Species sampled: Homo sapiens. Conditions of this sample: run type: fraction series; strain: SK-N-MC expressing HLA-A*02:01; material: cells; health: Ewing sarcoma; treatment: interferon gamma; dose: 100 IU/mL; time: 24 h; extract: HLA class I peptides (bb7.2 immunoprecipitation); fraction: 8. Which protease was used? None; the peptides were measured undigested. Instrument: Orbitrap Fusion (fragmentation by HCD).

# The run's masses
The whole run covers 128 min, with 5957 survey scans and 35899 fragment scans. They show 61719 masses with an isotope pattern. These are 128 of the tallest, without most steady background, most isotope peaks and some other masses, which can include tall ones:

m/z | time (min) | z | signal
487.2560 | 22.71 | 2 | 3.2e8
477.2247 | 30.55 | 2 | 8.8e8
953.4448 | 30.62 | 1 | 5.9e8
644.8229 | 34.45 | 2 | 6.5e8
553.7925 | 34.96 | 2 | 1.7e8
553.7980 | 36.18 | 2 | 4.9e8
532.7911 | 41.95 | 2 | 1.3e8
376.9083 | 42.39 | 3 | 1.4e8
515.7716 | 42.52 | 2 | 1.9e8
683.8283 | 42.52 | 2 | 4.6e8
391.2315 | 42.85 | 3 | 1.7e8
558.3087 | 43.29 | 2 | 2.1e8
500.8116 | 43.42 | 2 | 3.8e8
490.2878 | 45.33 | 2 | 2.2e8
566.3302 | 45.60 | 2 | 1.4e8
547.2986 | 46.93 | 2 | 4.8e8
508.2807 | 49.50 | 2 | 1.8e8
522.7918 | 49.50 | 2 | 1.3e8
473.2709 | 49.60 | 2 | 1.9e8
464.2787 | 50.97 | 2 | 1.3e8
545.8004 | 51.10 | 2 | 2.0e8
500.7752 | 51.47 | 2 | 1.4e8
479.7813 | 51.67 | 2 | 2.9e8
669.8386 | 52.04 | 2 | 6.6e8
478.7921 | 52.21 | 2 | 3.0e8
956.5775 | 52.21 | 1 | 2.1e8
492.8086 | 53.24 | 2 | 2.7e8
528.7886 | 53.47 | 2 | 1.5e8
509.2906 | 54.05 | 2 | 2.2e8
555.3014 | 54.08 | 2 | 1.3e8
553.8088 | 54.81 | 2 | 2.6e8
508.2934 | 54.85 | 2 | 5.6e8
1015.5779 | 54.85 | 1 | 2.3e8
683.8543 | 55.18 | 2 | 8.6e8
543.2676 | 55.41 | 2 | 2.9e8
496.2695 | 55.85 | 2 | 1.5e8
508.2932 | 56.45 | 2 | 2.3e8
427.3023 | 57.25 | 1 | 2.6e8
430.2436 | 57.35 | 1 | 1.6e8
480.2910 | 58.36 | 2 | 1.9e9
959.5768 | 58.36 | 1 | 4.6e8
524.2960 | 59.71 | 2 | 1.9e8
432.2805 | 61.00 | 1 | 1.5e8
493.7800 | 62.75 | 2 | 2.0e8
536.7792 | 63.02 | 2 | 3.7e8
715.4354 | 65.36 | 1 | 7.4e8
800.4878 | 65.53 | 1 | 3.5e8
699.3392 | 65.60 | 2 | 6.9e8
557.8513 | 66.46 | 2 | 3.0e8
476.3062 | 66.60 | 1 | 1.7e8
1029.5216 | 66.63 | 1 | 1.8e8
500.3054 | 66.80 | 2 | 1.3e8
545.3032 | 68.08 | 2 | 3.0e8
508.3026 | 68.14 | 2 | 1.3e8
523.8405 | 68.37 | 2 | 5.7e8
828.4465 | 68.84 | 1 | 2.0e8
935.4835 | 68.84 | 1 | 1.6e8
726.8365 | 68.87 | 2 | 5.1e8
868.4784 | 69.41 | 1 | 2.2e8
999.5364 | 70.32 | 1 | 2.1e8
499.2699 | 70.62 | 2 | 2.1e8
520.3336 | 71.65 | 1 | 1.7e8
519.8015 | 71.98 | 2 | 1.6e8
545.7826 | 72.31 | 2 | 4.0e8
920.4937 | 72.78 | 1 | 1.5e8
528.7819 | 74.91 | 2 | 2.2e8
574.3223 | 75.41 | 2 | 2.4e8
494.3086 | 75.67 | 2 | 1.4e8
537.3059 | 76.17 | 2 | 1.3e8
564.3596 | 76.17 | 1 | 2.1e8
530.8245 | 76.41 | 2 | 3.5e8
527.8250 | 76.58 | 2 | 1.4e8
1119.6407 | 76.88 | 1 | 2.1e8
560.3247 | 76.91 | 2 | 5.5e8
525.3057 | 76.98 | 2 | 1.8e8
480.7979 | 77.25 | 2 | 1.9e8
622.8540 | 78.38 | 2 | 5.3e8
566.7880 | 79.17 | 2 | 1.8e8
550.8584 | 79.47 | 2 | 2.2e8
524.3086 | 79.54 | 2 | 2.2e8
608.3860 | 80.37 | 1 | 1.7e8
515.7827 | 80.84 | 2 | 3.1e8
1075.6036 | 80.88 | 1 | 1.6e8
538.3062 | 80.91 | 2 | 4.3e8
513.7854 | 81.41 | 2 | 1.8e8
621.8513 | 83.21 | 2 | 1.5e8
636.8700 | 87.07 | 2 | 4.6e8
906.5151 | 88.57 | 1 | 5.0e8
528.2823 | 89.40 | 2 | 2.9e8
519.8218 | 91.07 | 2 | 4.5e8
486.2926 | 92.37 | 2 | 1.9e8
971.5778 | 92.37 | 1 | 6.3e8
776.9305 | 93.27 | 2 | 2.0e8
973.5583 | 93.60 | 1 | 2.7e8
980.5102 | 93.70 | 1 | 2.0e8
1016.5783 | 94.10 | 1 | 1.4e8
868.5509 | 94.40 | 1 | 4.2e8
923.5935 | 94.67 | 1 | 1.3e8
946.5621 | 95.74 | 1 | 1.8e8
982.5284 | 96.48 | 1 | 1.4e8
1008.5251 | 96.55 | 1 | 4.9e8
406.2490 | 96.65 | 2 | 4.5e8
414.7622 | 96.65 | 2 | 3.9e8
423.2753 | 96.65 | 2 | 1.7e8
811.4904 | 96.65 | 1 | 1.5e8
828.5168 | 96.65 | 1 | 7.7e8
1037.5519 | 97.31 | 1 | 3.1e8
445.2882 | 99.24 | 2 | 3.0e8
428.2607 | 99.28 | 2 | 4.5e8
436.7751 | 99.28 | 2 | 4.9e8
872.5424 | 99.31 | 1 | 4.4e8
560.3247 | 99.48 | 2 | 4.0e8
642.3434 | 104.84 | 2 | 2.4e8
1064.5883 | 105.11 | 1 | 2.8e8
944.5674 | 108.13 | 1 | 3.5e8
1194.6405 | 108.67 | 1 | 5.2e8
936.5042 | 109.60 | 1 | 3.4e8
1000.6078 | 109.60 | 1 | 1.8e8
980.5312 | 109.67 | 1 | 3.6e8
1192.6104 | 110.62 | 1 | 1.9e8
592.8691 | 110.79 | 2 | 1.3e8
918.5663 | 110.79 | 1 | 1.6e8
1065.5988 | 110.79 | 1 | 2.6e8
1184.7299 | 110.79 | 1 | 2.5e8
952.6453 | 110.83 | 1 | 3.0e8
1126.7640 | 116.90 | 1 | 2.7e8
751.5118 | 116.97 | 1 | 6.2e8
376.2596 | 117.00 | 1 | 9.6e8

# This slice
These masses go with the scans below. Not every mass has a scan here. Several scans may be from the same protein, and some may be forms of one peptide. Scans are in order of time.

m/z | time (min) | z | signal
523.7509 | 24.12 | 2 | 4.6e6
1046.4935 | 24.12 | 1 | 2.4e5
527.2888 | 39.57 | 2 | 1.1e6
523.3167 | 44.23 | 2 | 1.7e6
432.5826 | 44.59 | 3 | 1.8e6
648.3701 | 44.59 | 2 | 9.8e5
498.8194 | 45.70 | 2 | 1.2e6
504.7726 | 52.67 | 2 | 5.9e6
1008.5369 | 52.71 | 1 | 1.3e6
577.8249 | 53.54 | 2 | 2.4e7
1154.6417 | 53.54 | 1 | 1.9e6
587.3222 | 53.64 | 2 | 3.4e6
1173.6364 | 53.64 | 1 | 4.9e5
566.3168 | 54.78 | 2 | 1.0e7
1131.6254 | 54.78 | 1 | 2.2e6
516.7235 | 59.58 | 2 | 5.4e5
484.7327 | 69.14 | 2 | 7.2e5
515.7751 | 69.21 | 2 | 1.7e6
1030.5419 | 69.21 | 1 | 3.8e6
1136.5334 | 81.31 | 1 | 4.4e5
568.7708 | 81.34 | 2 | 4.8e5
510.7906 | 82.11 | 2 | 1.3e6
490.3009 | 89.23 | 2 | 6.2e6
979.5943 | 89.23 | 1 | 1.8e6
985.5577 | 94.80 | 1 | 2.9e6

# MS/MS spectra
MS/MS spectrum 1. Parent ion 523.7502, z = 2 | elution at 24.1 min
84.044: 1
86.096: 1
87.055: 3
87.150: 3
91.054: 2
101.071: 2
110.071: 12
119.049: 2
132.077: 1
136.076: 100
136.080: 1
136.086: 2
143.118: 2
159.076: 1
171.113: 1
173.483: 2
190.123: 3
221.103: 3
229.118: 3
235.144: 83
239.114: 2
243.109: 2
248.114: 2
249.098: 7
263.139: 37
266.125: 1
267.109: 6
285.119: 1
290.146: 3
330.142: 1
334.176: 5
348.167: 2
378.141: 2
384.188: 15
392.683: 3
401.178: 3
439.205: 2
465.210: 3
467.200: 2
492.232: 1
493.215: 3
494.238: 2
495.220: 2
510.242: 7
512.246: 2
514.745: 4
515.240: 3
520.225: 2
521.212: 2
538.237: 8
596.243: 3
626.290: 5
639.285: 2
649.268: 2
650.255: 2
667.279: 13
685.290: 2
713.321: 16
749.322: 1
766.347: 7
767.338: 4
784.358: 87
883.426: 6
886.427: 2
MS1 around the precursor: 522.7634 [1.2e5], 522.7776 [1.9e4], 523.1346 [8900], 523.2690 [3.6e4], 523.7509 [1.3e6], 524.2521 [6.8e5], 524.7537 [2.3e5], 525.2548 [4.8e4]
Fragment ions: y3 +HEV (384.188), y4 +Q (512.246), y5 +N (626.290), y6 +S (713.321), y7 +A (784.358), y7(2+) (392.683), y8 +V (883.426), b2 +YV (263.139), b3 +A (334.176), b8(2+) (465.210), y2-H2O (229.118), y4-H2O (494.238), y4-NH3 (495.220), y4-NH3(2+) (248.114), y7-H2O (766.347), y7-NH3 (767.338), a2 (235.144), precursor-H2O(2+) (514.745), precursor-NH3(2+) (515.240), internal-VA-CO (143.118), internal-AS (159.076), internal-VA (171.113), internal-HE-CO (239.114), internal-NQ (243.109), internal-HE-H2O (249.098), internal-QH (266.125), internal-HE (267.109), internal-SNQ (330.142), internal-ASNQ (401.178), internal-SNQH (467.200), imm(E-H2O) (84.044), imm(N) (87.055), imm(Q) (101.071), imm(H) (110.071), imm(Y) (136.076)
Ranking: {"YVASNQHEV": "very strong"}
Protein: RE1-silencing transcription factor (REST, Q13127)

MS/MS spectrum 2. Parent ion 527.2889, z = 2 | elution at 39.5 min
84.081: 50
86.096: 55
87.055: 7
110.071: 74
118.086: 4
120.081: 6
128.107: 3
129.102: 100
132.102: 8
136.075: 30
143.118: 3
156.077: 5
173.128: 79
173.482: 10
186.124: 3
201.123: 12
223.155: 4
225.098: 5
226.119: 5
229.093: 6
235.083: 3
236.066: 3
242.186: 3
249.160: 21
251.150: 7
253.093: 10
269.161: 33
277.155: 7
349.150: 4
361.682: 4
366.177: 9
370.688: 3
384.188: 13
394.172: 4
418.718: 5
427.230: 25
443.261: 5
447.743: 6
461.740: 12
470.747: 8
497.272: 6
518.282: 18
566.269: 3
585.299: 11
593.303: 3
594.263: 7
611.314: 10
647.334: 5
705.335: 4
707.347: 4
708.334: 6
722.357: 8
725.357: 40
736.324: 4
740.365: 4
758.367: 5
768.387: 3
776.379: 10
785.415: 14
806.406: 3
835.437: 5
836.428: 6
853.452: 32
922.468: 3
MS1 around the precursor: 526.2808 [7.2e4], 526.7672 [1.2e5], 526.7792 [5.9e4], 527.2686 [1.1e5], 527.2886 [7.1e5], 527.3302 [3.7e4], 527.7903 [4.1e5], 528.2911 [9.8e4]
Fragment ions: y1 +L (132.102), y2 +H (269.161), y3 +D (384.188), y4 +L (497.272), y5 +N (611.314), y6 +N (725.357), y7 +K (853.452), y7(2+) (427.230), b2 +SL (201.123), b4 +KN (443.261), b7 +NLD (785.415), b8 +H (922.468), b8(2+) (461.740), y2-H2O (251.150), y3-H2O (366.177), y5-H2O (593.303), y6-H2O (707.347), y6-NH3 (708.334), y7-H2O (835.437), y7-NH3 (836.428), y7-NH3(2+) (418.718), b7-NH3 (768.387), a2 (173.128), precursor-H2O(2+) (518.282), internal-DH-CO (225.098), internal-NN (229.093), internal-LK (242.186), internal-DH (253.093), imm(K-NH3) (84.081), imm(L/I) (86.096), imm(N) (87.055), imm(H) (110.071)
Ranking: {"SLKNNLDHL": "very strong"}
Protein: HEAT repeat-containing protein 1 (HEATR1, Q9H583)

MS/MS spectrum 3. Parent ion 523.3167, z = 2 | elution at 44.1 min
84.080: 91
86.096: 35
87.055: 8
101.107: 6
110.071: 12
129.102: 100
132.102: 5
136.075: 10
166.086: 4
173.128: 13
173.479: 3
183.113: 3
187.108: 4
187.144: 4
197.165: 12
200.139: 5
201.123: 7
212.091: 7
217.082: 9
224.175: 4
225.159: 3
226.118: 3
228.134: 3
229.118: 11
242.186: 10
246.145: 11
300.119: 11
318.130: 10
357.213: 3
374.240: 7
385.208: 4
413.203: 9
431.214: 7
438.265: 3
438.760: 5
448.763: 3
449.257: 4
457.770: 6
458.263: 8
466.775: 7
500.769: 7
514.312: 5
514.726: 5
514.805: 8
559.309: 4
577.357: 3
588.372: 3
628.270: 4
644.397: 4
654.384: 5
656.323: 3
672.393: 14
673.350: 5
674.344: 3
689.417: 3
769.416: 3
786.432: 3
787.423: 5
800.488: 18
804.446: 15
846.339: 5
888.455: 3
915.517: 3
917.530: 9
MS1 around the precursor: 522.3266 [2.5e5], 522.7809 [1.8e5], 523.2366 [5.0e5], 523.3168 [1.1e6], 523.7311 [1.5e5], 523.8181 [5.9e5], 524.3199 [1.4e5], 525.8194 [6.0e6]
Fragment ions: y1 +L (132.102), y2 +N (246.145), y3 +K (374.240), y5 +TL (588.372), y7 +SE (804.446), y8 +L (917.530), b2 +KL (242.186), b4 +SE (458.263), b5 +T (559.309), b6 +L (672.393), b7 +K (800.488), b8(2+) +N (457.770), y2-H2O (228.134), y2-NH3 (229.118), y3-NH3 (357.213), y7-H2O (786.432), y7-NH3 (787.423), b2-H2O (224.175), b2-NH3 (225.159), b6-H2O (654.384), b8-H2O(2+) (448.763), b8-NH3(2+) (449.257), a1 (101.107), a6 (644.397), precursor-H2O(2+) (514.312), precursor-NH3(2+) (514.805), internal-SET-H2O (300.119), internal-SET (318.130), internal-LSET (431.214), imm(K-NH3) (84.080), imm(L/I) (86.096), imm(N) (87.055)
Ranking: {"KLSETLKNL": "very strong"}
Protein: HEAT repeat-containing protein 1 (HEATR1, Q9H583)

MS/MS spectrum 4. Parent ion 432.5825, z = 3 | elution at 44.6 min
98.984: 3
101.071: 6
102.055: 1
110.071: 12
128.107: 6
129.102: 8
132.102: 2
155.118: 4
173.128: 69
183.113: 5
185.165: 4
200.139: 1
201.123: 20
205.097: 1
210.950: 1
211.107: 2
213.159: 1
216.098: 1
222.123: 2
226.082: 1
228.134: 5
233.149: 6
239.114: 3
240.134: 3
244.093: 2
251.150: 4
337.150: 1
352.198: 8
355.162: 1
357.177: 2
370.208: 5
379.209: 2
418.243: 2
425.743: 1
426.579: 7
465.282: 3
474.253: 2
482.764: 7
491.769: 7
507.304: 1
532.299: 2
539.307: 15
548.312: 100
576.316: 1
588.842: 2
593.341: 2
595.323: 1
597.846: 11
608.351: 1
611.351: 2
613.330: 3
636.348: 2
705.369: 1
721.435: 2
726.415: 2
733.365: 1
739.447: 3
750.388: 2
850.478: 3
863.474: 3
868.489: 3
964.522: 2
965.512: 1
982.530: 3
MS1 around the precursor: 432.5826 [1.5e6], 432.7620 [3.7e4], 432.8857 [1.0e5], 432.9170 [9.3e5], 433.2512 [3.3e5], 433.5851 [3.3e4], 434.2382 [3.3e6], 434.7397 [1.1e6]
Fragment ions: y1 +L (132.102), y2 +T (233.149), y3 +H (370.208), y5 +QL (611.351), y6 +K (739.447), y7 +E (868.489), y8 +N (982.530), y8(2+) (491.769), y9(2+) +L (548.312), y10(2+) +V (597.846), b2 +TV (201.123), b9(2+) (532.299), y3-H2O (352.198), y4-H2O (465.282), y5-H2O (593.341), y6-H2O (721.435), y7-H2O (850.478), y7-H2O(2+) (425.743), y8-H2O (964.522), y8-NH3 (965.512), y8-H2O(2+) (482.764), y9-H2O(2+) (539.307), y10-H2O(2+) (588.842), b2-H2O (183.113), a2 (173.128), precursor-H2O(3+) (426.579), internal-VL-CO (185.165), internal-LN-CO (200.139), internal-VL (213.159), internal-NE-CO (216.098), internal-NE-H2O (226.082), internal-LN (228.134), internal-HT (239.114), internal-NE (244.093), internal-LH (251.150), internal-LNE (357.177), internal-QLH (379.209), internal-KQLH (507.304), imm(Q) (101.071), imm(E) (102.055), imm(H) (110.071)
Ranking: {"TVLNEKQLHTL": "very strong"}
Protein: Insulin gene enhancer protein ISL-1 (ISL1, P61371) (or a close relative)

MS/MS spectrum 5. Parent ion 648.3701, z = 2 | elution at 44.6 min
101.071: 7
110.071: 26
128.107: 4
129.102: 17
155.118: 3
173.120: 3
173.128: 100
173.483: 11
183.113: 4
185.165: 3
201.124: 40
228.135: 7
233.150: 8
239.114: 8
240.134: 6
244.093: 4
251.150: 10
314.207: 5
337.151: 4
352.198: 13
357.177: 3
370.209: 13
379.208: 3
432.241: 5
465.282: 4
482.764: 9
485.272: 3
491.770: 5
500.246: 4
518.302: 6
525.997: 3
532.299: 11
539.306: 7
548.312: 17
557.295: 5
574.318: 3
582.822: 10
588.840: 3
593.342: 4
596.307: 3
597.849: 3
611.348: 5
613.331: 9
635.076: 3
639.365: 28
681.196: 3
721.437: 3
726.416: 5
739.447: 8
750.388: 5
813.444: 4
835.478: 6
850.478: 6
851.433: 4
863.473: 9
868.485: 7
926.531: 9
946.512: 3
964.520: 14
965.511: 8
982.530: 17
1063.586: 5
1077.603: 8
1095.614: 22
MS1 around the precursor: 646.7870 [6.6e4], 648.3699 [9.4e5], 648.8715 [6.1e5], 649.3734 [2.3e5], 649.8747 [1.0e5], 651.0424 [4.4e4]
Same neutral mass as scan 4, at another charge and at about the same time. The peaks in common include that scan's y3, y5, y6, y7, y8, y8(2+), y9(2+) and y10(2+).
Fragment ions: y2 +TL (233.150), y3 +H (370.209), y5 +QL (611.348), y6 +K (739.447), y7 +E (868.485), y8 +N (982.530), y8(2+) (491.770), y9 +L (1095.614), y9(2+) (548.312), y10(2+) +V (597.849), b2 +TV (201.124), b3 +L (314.207), b5 +NE (557.295), b7 +KQ (813.444), b8 +L (926.531), b9 +H (1063.586), b9(2+) (532.299), b10(2+) +T (582.822), y3-H2O (352.198), y4-H2O (465.282), y5-H2O (593.342), y6-H2O (721.437), y7-H2O (850.478), y8-H2O (964.520), y8-NH3 (965.511), y8-H2O(2+) (482.764), y9-H2O (1077.603), y9-H2O(2+) (539.306), y10-H2O(2+) (588.840), b2-H2O (183.113), a2 (173.128), precursor-H2O(2+) (639.365), internal-LN (228.135), internal-HT (239.114), internal-NE (244.093), internal-LH (251.150), internal-LNE (357.177), internal-QLH (379.208), internal-LNEK (485.272), internal-NEKQ (500.246), imm(Q) (101.071), imm(H) (110.071)
Ranking: {"TVLNEKQLHTL": "very strong"}
Protein: Insulin gene enhancer protein ISL-1 (ISL1, P61371) (or a close relative)

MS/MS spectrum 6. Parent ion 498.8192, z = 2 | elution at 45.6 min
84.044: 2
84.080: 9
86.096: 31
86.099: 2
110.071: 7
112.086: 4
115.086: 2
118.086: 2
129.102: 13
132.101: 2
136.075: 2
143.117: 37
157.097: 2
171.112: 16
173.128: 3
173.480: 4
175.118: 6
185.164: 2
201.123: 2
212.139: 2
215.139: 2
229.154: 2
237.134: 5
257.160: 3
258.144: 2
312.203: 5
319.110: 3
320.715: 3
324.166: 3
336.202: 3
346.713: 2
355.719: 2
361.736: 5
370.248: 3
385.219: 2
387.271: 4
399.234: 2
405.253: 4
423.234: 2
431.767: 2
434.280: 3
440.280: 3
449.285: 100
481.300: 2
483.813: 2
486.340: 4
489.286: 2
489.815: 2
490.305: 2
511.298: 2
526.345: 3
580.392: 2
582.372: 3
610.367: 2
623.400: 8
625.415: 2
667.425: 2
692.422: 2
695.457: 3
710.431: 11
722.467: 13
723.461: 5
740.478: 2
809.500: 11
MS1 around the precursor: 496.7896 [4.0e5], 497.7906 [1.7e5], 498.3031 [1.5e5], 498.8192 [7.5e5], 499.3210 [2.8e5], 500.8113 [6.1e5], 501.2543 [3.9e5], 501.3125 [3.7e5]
Fragment ions: y1 +V (118.086), y3 +IR (387.271), y4 +V (486.340), y6(2+) +PR (370.248), b2 +GL (171.112), b3 +S (258.144), b5 +PR (511.298), b6 +V (610.367), b8(2+) +IR (440.280), y2-NH3 (257.160), y5-NH3 (625.415), y6-NH3 (722.467), y6-NH3(2+) (361.736), y7-NH3 (809.500), y7-NH3(2+) (405.253), b8-NH3(2+) (431.767), a2 (143.117), a6 (582.372), precursor-H2O(2+) (489.815), precursor-NH3(2+) (490.305), imm(L/I) (86.096), imm(R-NH3) (112.086)
Ranking: {"GLSPRVIRV": "very strong"}
Protein: Insulin gene enhancer protein ISL-1 (ISL1, P61371) (or a close relative)

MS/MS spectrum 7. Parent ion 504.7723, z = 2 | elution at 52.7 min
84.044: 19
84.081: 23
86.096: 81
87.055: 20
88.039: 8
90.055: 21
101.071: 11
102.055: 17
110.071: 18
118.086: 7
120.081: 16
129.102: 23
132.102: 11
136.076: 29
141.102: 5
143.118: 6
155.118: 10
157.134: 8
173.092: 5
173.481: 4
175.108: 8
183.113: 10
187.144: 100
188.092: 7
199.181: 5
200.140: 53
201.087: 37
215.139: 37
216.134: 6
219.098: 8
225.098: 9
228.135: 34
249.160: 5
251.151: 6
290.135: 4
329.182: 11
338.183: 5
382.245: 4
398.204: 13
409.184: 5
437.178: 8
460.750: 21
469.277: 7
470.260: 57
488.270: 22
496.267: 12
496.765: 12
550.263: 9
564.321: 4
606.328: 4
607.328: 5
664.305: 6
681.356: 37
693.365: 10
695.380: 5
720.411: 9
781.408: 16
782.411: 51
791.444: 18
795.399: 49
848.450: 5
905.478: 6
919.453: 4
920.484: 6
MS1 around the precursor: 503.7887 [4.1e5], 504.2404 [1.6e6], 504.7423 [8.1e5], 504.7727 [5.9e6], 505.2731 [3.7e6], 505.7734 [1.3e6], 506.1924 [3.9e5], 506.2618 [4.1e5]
Fragment ions: y1 +A (90.055), y2 +E (219.098), y3 +A (290.135), y7 (781.408), b2 +NL (228.135), b5 +SKY (606.328), y2-H2O (201.087), a1 (87.055), a2 (200.140), imm(E-H2O) (84.044), imm(K-NH3) (84.081), imm(L/I) (86.096), imm(E) (102.055), imm(Y) (136.076)
Ranking: {"NLSKYIAEA": "very strong"}
Protein: Regulator of nonsense transcripts 2 (UPF2, Q9HAU5)

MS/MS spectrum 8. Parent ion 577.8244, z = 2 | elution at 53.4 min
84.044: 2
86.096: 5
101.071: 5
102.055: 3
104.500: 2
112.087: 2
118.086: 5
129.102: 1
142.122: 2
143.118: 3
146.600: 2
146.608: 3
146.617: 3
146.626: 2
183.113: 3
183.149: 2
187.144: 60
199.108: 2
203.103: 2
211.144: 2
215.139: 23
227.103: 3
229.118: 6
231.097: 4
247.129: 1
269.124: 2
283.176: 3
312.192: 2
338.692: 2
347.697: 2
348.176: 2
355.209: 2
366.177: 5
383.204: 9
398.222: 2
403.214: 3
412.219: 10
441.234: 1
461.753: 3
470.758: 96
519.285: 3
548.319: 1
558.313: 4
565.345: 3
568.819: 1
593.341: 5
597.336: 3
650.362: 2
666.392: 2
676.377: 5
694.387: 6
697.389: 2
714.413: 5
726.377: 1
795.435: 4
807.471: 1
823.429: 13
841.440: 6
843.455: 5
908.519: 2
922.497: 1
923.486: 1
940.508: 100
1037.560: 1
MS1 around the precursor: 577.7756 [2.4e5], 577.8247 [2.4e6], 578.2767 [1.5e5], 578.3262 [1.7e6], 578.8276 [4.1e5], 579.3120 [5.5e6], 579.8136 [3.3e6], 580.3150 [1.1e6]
Fragment ions: y1 +V (118.086), y2 +E (247.129), y3 +T (348.176), y5 +PL (558.313), y6 +R (714.413), y7 +E (843.455), y8 +P (940.508), y8(2+) (470.758), b2 +TL (215.139), b3 +P (312.192), b4 +E (441.234), b5 +R (597.336), b6 +P (694.387), b6(2+) (347.697), b7 +L (807.471), b8 +T (908.519), b9 +E (1037.560), b9(2+) (519.285), y2-H2O (229.118), y6-NH3 (697.389), y8-H2O (922.497), y8-NH3 (923.486), y8-H2O(2+) (461.753), b6-H2O (676.377), b6-H2O(2+) (338.692), a2 (187.144), a6 (666.392), precursor-H2O(2+) (568.819), internal-LP-CO (183.149), internal-PE-CO (199.108), internal-TE-CO (203.103), internal-LP (211.144), internal-PE (227.103), internal-TE (231.097), internal-PER (383.204), internal-PERPL (593.341), imm(E-H2O) (84.044), imm(L/I) (86.096), imm(E) (102.055), imm(R-NH3) (112.087)
Ranking: {"TLPERPLTEV": "very strong"}
Protein: Serine/threonine-protein phosphatase 1 regulatory subunit 10 (PPP1R10, Q96QC0)

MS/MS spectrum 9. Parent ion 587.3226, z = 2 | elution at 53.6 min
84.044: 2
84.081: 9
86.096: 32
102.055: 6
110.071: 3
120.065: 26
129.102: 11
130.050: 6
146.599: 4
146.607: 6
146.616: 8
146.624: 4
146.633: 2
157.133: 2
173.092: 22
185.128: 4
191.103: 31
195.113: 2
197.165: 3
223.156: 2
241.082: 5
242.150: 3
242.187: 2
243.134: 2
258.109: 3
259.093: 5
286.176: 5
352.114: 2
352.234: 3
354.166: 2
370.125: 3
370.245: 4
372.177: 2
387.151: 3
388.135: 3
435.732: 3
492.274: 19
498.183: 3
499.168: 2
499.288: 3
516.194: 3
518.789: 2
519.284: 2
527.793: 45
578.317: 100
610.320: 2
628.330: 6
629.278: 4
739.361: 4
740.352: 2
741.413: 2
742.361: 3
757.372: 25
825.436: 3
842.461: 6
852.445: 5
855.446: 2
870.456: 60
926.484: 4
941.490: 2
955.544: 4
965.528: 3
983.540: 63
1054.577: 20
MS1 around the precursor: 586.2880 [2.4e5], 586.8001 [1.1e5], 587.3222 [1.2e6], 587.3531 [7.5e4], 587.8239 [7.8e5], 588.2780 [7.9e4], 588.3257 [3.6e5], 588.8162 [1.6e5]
Fragment ions: y1 +T (120.065), y2 +A (191.103), b2 +KL (242.187), b3 +Q (370.245), b4 +E (499.288), b5 +E (628.330), b6 +E (757.372), b7 +L (870.456), b7(2+) (435.732), b8 +L (983.540), b8(2+) (492.274), b9 +A (1054.577), b9(2+) (527.793), y1-H2O (102.055), y2-H2O (173.092), y3-H2O (286.176), b3-H2O (352.234), b5-H2O (610.320), b6-H2O (739.361), b6-NH3 (740.352), b7-H2O (852.445), b8-H2O (965.528), b9-H2O(2+) (518.789), b9-NH3(2+) (519.284), a7 (842.461), a8 (955.544), precursor-H2O(2+) (578.317), internal-LA-CO (157.133), internal-LA (185.128), internal-EE-H2O (241.082), internal-LQ (242.150), internal-EL (243.134), internal-QE (258.109), internal-EE (259.093), internal-EEL-H2O (354.166), internal-EEE-H2O (370.125), internal-EEL (372.177), internal-QEE (387.151), internal-EEE (388.135), internal-QEEE (516.194), imm(E-H2O) (84.044), imm(K-NH3) (84.081), imm(L/I) (86.096)
Ranking: {"KLQEEELLAT": "very strong"}
Protein: Coiled-coil domain-containing protein 50 (CCDC50, Q8IVM0)

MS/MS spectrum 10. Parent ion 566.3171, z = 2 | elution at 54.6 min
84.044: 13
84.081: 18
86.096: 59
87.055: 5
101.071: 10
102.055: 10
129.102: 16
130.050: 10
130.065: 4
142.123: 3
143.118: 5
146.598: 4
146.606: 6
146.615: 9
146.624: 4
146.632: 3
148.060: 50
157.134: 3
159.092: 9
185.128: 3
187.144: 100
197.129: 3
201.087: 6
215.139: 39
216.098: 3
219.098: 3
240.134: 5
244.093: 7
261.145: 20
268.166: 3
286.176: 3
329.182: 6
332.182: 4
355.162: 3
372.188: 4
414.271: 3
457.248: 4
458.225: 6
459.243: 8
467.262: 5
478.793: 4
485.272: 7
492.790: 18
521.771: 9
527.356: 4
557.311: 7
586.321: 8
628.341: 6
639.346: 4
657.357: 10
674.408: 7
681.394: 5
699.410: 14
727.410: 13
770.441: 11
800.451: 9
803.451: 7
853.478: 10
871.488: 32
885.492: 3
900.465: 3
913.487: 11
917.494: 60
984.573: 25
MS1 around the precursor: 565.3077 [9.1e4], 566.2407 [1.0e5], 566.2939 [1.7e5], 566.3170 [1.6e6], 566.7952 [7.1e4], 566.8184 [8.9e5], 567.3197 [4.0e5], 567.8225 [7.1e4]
Fragment ions: y1 +E (148.060), y2 +L (261.145), y3 +A (332.182), y6 +KLT (674.408), y7 +E (803.451), y8 +N (917.494), b2 +TL (215.139), b3 +N (329.182), b4 +E (458.225), b5 +K (586.321), b6 +L (699.410), b7 +T (800.451), b8 +A (871.488), b9 +L (984.573), b9(2+) (492.790), y1-H2O (130.050), y8-NH3 (900.465), b2-H2O (197.129), b6-H2O (681.394), b8-H2O (853.478), a2 (187.144), precursor-H2O(2+) (557.311), internal-AL-CO (157.134), internal-AL (185.128), internal-NE-CO (216.098), internal-NE (244.093), internal-LTA-H2O (268.166), internal-LTA (286.176), internal-NEK (372.188), internal-KLTA (414.271), internal-LNEK (485.272), imm(E-H2O) (84.044), imm(K-NH3) (84.081), imm(L/I) (86.096), imm(N) (87.055), imm(E) (102.055)
Ranking: {"TLNEKLTALE": "very strong"}
Protein: Protein BRICK1 (BRK1, Q8WUW1)

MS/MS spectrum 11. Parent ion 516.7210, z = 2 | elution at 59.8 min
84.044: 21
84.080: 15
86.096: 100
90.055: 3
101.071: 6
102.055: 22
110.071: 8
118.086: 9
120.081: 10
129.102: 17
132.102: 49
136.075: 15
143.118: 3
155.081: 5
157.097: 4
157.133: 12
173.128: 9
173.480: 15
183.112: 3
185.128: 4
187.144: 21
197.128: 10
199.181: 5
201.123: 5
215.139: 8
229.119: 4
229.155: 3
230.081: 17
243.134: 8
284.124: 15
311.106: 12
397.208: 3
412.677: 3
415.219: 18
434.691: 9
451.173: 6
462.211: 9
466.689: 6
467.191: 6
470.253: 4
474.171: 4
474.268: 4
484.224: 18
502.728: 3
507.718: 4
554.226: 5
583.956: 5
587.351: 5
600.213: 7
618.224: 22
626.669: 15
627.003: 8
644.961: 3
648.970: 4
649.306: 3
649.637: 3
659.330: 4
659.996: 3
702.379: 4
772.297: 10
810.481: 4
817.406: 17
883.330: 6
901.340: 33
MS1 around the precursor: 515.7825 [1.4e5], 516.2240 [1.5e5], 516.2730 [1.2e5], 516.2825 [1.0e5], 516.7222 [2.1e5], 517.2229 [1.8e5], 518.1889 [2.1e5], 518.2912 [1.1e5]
Fragment ions: y1 +L (132.102), y4 +PGE (415.219), b2 +YM(+15.99) (311.106), b3 +Y (474.171), b5 +GS (618.224), b7 +PG (772.297), b8 +E (901.340), y2-H2O (243.134), y4-H2O (397.208), b4-CH4SO (467.191), b5-CH4SO (554.226), b5-H2O (600.213), b8-H2O (883.330), precursor-H2O(2+) (507.718), internal-PG (155.081), internal-PGE (284.124), imm(E-H2O) (84.044), imm(L/I) (86.096), imm(E) (102.055), imm(Y) (136.075)
Ranking: {"YM(+15.99)YGSPGEL": "very strong"}
Protein: Homeobox protein Hox-C9 (HOXC9, P31274)
Apparently also in the isolation window: TLDDLREGI (2+), giving b2 (215.139), y4 (474.268), y5 (587.351), y6 (702.379), y7 (817.406)

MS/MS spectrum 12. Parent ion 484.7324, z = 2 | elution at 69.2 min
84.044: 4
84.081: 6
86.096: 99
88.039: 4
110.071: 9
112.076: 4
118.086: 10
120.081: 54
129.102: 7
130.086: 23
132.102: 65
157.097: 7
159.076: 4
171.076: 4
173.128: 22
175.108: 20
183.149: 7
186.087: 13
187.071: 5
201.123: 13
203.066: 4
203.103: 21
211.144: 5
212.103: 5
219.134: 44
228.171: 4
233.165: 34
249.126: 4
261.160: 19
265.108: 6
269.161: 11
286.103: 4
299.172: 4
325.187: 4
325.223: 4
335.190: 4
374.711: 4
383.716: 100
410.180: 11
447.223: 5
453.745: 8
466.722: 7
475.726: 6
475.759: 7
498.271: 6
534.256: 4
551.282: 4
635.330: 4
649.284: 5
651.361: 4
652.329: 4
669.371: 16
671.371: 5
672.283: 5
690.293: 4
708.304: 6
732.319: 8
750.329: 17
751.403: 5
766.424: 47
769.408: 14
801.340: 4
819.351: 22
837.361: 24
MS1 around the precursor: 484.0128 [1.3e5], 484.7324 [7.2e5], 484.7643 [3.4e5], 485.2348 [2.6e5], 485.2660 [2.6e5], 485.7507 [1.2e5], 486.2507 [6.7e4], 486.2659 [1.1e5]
Fragment ions: y1 +L (132.102), y2 +S (219.134), y7 (708.304), b2 +FL (261.160), b4 +AD (447.223), b5 +S (534.256), b6 +D (649.284), b7 +T (750.329), b8 +S (837.361), y2-H2O (201.123), y7-H2O (690.293), b7-H2O (732.319), b8-H2O (819.351), a2 (233.165), precursor-H2O(2+) (475.726), internal-AD-CO (159.076), internal-AD (187.071), internal-DS (203.066), imm(L/I) (86.096), imm(D) (88.039), imm(F) (120.081)
Ranking: {"FLADSDTSL": "very strong"}
Protein: HEAT repeat-containing protein 1 (HEATR1, Q9H583)

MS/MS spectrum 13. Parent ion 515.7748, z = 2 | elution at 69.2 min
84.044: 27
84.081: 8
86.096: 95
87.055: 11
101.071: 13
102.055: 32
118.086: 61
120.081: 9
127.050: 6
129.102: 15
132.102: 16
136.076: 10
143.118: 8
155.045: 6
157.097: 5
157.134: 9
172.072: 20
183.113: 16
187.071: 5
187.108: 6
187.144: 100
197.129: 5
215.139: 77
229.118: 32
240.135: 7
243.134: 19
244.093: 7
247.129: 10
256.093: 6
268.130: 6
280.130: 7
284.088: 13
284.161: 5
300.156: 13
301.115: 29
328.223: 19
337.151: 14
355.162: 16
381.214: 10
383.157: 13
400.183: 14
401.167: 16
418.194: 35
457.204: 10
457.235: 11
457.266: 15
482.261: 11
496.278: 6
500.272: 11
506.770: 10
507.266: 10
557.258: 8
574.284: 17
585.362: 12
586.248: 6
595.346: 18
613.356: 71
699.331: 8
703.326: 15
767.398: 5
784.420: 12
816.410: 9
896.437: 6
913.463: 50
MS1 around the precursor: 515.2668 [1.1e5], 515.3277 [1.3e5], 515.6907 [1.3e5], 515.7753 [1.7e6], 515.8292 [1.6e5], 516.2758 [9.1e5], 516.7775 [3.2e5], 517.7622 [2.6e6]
Fragment ions: y1 +V (118.086), y2 +E (247.129), y4 +GN (418.194), y6 +GV (574.284), y7 +E (703.326), y8 +I (816.410), b2 +TL (215.139), b3 +I (328.223), b4 +E (457.266), b6 +GV (613.356), b8 +GN (784.420), b9 +E (913.463), y2-H2O (229.118), y4-H2O (400.183), y4-NH3 (401.167), y6-NH3 (557.258), b2-H2O (197.129), b5-H2O (496.278), b6-H2O (595.346), b8-NH3 (767.398), b9-NH3 (896.437), a2 (187.144), a6 (585.362), precursor-H2O(2+) (506.770), precursor-NH3(2+) (507.266), internal-GV-CO (129.102), internal-GV (157.097), internal-GN (172.072), internal-EG (187.071), internal-IE (243.134), internal-NE (244.093), internal-IEG (300.156), internal-GNE (301.115), imm(E-H2O) (84.044), imm(L/I) (86.096), imm(N) (87.055), imm(E) (102.055)
Ranking: {"TLIEGVGNEV": "very strong"}
Protein: Transmembrane and ubiquitin-like domain-containing protein 2 (TMUB2, Q71RG4)

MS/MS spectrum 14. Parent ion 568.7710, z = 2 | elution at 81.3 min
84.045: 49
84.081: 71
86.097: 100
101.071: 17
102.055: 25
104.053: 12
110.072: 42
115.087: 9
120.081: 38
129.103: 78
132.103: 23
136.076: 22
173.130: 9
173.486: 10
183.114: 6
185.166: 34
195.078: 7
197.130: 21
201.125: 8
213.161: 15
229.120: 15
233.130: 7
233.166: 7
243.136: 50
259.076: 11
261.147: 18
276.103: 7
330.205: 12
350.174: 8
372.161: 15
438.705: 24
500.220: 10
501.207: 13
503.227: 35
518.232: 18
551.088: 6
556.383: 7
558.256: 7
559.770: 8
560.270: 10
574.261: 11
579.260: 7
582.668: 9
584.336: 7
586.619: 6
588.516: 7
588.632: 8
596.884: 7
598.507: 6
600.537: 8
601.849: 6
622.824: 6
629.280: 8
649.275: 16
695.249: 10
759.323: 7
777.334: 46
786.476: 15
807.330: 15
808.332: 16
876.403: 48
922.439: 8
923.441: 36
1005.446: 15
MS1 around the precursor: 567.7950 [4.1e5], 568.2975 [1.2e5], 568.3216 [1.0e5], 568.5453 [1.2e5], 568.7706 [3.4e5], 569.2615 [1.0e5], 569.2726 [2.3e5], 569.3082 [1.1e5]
Fragment ions: y1 +L (132.103), y2 +E (261.147), b2 +QM(+15.99) (276.103), b4 +LE (518.232), b5 +M (649.275), b6 +Q (777.334), b7 +V (876.403), b8 +E (1005.446), y2-H2O (243.136), b2-NH3 (259.076), b3-NH3 (372.161), b4-H2O (500.220), b4-NH3 (501.207), b6-H2O (759.323), a1 (101.071), precursor-H2O(2+) (559.770), imm(E-H2O) (84.045), imm(L/I) (86.097), imm(E) (102.055), imm(M) (104.053), precursor-H2O(2+)+i (560.270)
Ranking: {"QM(+15.99)LEMQVEL": "very strong"}
Protein: A-kinase anchor protein 9 (AKAP9, Q99996)

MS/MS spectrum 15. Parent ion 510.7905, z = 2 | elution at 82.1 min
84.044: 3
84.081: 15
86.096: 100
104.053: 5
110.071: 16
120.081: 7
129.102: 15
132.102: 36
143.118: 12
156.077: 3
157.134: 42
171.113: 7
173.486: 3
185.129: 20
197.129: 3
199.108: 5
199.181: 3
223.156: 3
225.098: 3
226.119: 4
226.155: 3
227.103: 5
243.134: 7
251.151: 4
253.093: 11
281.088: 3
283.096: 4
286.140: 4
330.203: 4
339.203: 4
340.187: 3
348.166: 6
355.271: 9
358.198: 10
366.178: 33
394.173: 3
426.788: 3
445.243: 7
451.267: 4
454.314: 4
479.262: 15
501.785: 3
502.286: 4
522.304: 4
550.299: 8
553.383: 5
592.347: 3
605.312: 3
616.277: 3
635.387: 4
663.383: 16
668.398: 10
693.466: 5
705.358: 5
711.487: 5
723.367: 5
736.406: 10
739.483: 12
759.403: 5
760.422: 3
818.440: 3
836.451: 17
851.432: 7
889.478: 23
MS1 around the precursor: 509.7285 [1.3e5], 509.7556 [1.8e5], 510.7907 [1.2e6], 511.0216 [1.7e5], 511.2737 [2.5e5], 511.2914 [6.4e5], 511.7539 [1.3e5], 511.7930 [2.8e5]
Fragment ions: y1 +I (132.102), y3 +PE (358.198), y6 +DHL (723.367), y7 +I (836.451), b2 +AL (185.129), b5 +IDH (550.299), b6 +L (663.383), b8 +PE (889.478), b8(2+) (445.243), y2-H2O (243.134), y3-H2O (340.187), y6-H2O (705.358), y7-H2O (818.440), a2 (157.134), a5 (522.304), a6 (635.387), precursor-H2O(2+) (501.785), internal-PE-CO (199.108), internal-HL-CO (223.156), internal-DH-CO (225.098), internal-PE (227.103), internal-HL (251.151), internal-DH (253.093), internal-IDH (366.178), internal-LIDH (479.262), imm(E-H2O) (84.044), imm(L/I) (86.096), imm(H) (110.071), precursor-H2O(2+)+i (502.286)
Ranking: {"ALIDHLPEI": "very strong"}
Protein: Serine/threonine-protein phosphatase 4 regulatory subunit 4 (PPP4R4, Q6NUP7)

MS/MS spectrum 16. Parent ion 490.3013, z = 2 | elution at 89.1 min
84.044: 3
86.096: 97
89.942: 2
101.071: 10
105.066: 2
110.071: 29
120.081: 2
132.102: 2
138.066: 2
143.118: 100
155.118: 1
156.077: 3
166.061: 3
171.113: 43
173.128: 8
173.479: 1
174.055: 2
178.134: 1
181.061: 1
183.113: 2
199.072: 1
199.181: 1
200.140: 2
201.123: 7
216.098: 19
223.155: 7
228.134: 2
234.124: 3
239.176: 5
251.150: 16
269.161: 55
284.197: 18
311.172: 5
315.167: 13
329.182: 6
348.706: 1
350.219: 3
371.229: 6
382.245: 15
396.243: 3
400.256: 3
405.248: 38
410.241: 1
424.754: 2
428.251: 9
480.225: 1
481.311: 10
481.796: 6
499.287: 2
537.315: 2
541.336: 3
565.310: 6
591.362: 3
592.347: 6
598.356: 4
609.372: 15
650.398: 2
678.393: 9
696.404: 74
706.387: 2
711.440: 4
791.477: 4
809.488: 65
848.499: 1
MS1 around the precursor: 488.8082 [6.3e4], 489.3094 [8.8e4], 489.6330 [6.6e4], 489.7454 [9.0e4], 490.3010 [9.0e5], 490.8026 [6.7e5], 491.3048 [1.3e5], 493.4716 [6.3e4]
Fragment ions: y1 +L (132.102), y2 +H (269.161), y3 +I (382.245), y4 +V (481.311), y5 +Q (609.372), y6 +S (696.404), y6(2+) (348.706), y7 +L (809.488), y7(2+) (405.248), b2 +GI (171.113), b3 +L (284.197), b4 +S (371.229), b5 +Q (499.287), b6 +V (598.356), b7 +I (711.440), b8 +H (848.499), b8(2+) (424.754), y2-H2O (251.150), y5-NH3 (592.347), y6-H2O (678.393), y7-H2O (791.477), y7-H2O(2+) (396.243), a2 (143.118), internal-LS-CO (173.128), internal-LS-H2O (183.113), internal-QV-CO (200.140), internal-LS (201.123), internal-SQ (216.098), internal-QV (228.134), internal-LSQ-H2O (311.172), internal-SQV (315.167), internal-LSQ (329.182), internal-VIH (350.219), internal-LSQV (428.251), imm(Q-NH3) (84.044), imm(L/I) (86.096), imm(Q) (101.071), imm(H) (110.071)
Ranking: {"GILSQVIHL": "very strong"}
Protein: HEAT repeat-containing protein 1 (HEATR1, Q9H583)

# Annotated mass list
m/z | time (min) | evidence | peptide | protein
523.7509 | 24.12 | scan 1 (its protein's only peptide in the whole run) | YVASNQHEV | REST (rests on one peptide)
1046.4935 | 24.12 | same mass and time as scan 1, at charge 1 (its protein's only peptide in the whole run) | YVASNQHEV | REST (rests on one peptide)
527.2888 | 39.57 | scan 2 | SLKNNLDHL | HEATR1
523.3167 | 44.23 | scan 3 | KLSETLKNL | HEATR1
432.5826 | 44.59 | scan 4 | TVLNEKQLHTL | ISL1 (or a close relative)
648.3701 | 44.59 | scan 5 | TVLNEKQLHTL | ISL1 (or a close relative)
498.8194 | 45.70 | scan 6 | GLSPRVIRV | ISL1 (or a close relative)
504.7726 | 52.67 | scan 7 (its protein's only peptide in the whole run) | NLSKYIAEA | UPF2 (rests on one peptide)
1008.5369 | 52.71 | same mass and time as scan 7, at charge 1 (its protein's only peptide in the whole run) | NLSKYIAEA | UPF2 (rests on one peptide)
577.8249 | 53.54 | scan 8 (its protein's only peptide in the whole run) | TLPERPLTEV | PPP1R10 (rests on one peptide)
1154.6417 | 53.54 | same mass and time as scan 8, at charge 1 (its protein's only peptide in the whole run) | TLPERPLTEV | PPP1R10 (rests on one peptide)
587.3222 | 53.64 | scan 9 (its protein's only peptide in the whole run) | KLQEEELLAT | CCDC50 (rests on one peptide)
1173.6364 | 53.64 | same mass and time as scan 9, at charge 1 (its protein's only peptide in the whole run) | KLQEEELLAT | CCDC50 (rests on one peptide)
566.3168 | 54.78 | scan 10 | TLNEKLTALE | BRK1
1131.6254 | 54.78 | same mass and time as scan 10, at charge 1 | TLNEKLTALE | BRK1
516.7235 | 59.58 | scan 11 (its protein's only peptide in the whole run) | YM(+15.99)YGSPGEL | HOXC9 (rests on one peptide)
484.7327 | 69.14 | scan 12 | FLADSDTSL | HEATR1
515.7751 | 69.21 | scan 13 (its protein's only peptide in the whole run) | TLIEGVGNEV | TMUB2 (rests on one peptide)
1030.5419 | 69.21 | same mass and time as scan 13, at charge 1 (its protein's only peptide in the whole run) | TLIEGVGNEV | TMUB2 (rests on one peptide)
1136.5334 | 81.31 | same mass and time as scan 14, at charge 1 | QM(+15.99)LEMQVEL | AKAP9
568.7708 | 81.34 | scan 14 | QM(+15.99)LEMQVEL | AKAP9
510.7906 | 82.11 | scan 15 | ALIDHLPEI | PPP4R4
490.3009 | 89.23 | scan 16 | GILSQVIHL | HEATR1
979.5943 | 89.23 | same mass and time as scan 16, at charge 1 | GILSQVIHL | HEATR1
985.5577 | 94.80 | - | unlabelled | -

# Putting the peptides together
- Scans 2, 3, 12 and 16: 4 peptides of HEAT repeat-containing protein 1 (HEATR1, Q9H583). These scans cover residues 387-395, 475-483, 995-1003 and 1781-1789 of its 2144 residues.
- Scans 4, 5 and 6: 2 peptides of Insulin gene enhancer protein ISL-1 (ISL1, P61371). These scans cover residues 186-196 and 219-227 of its 349 residues. Each could also come from a close relative.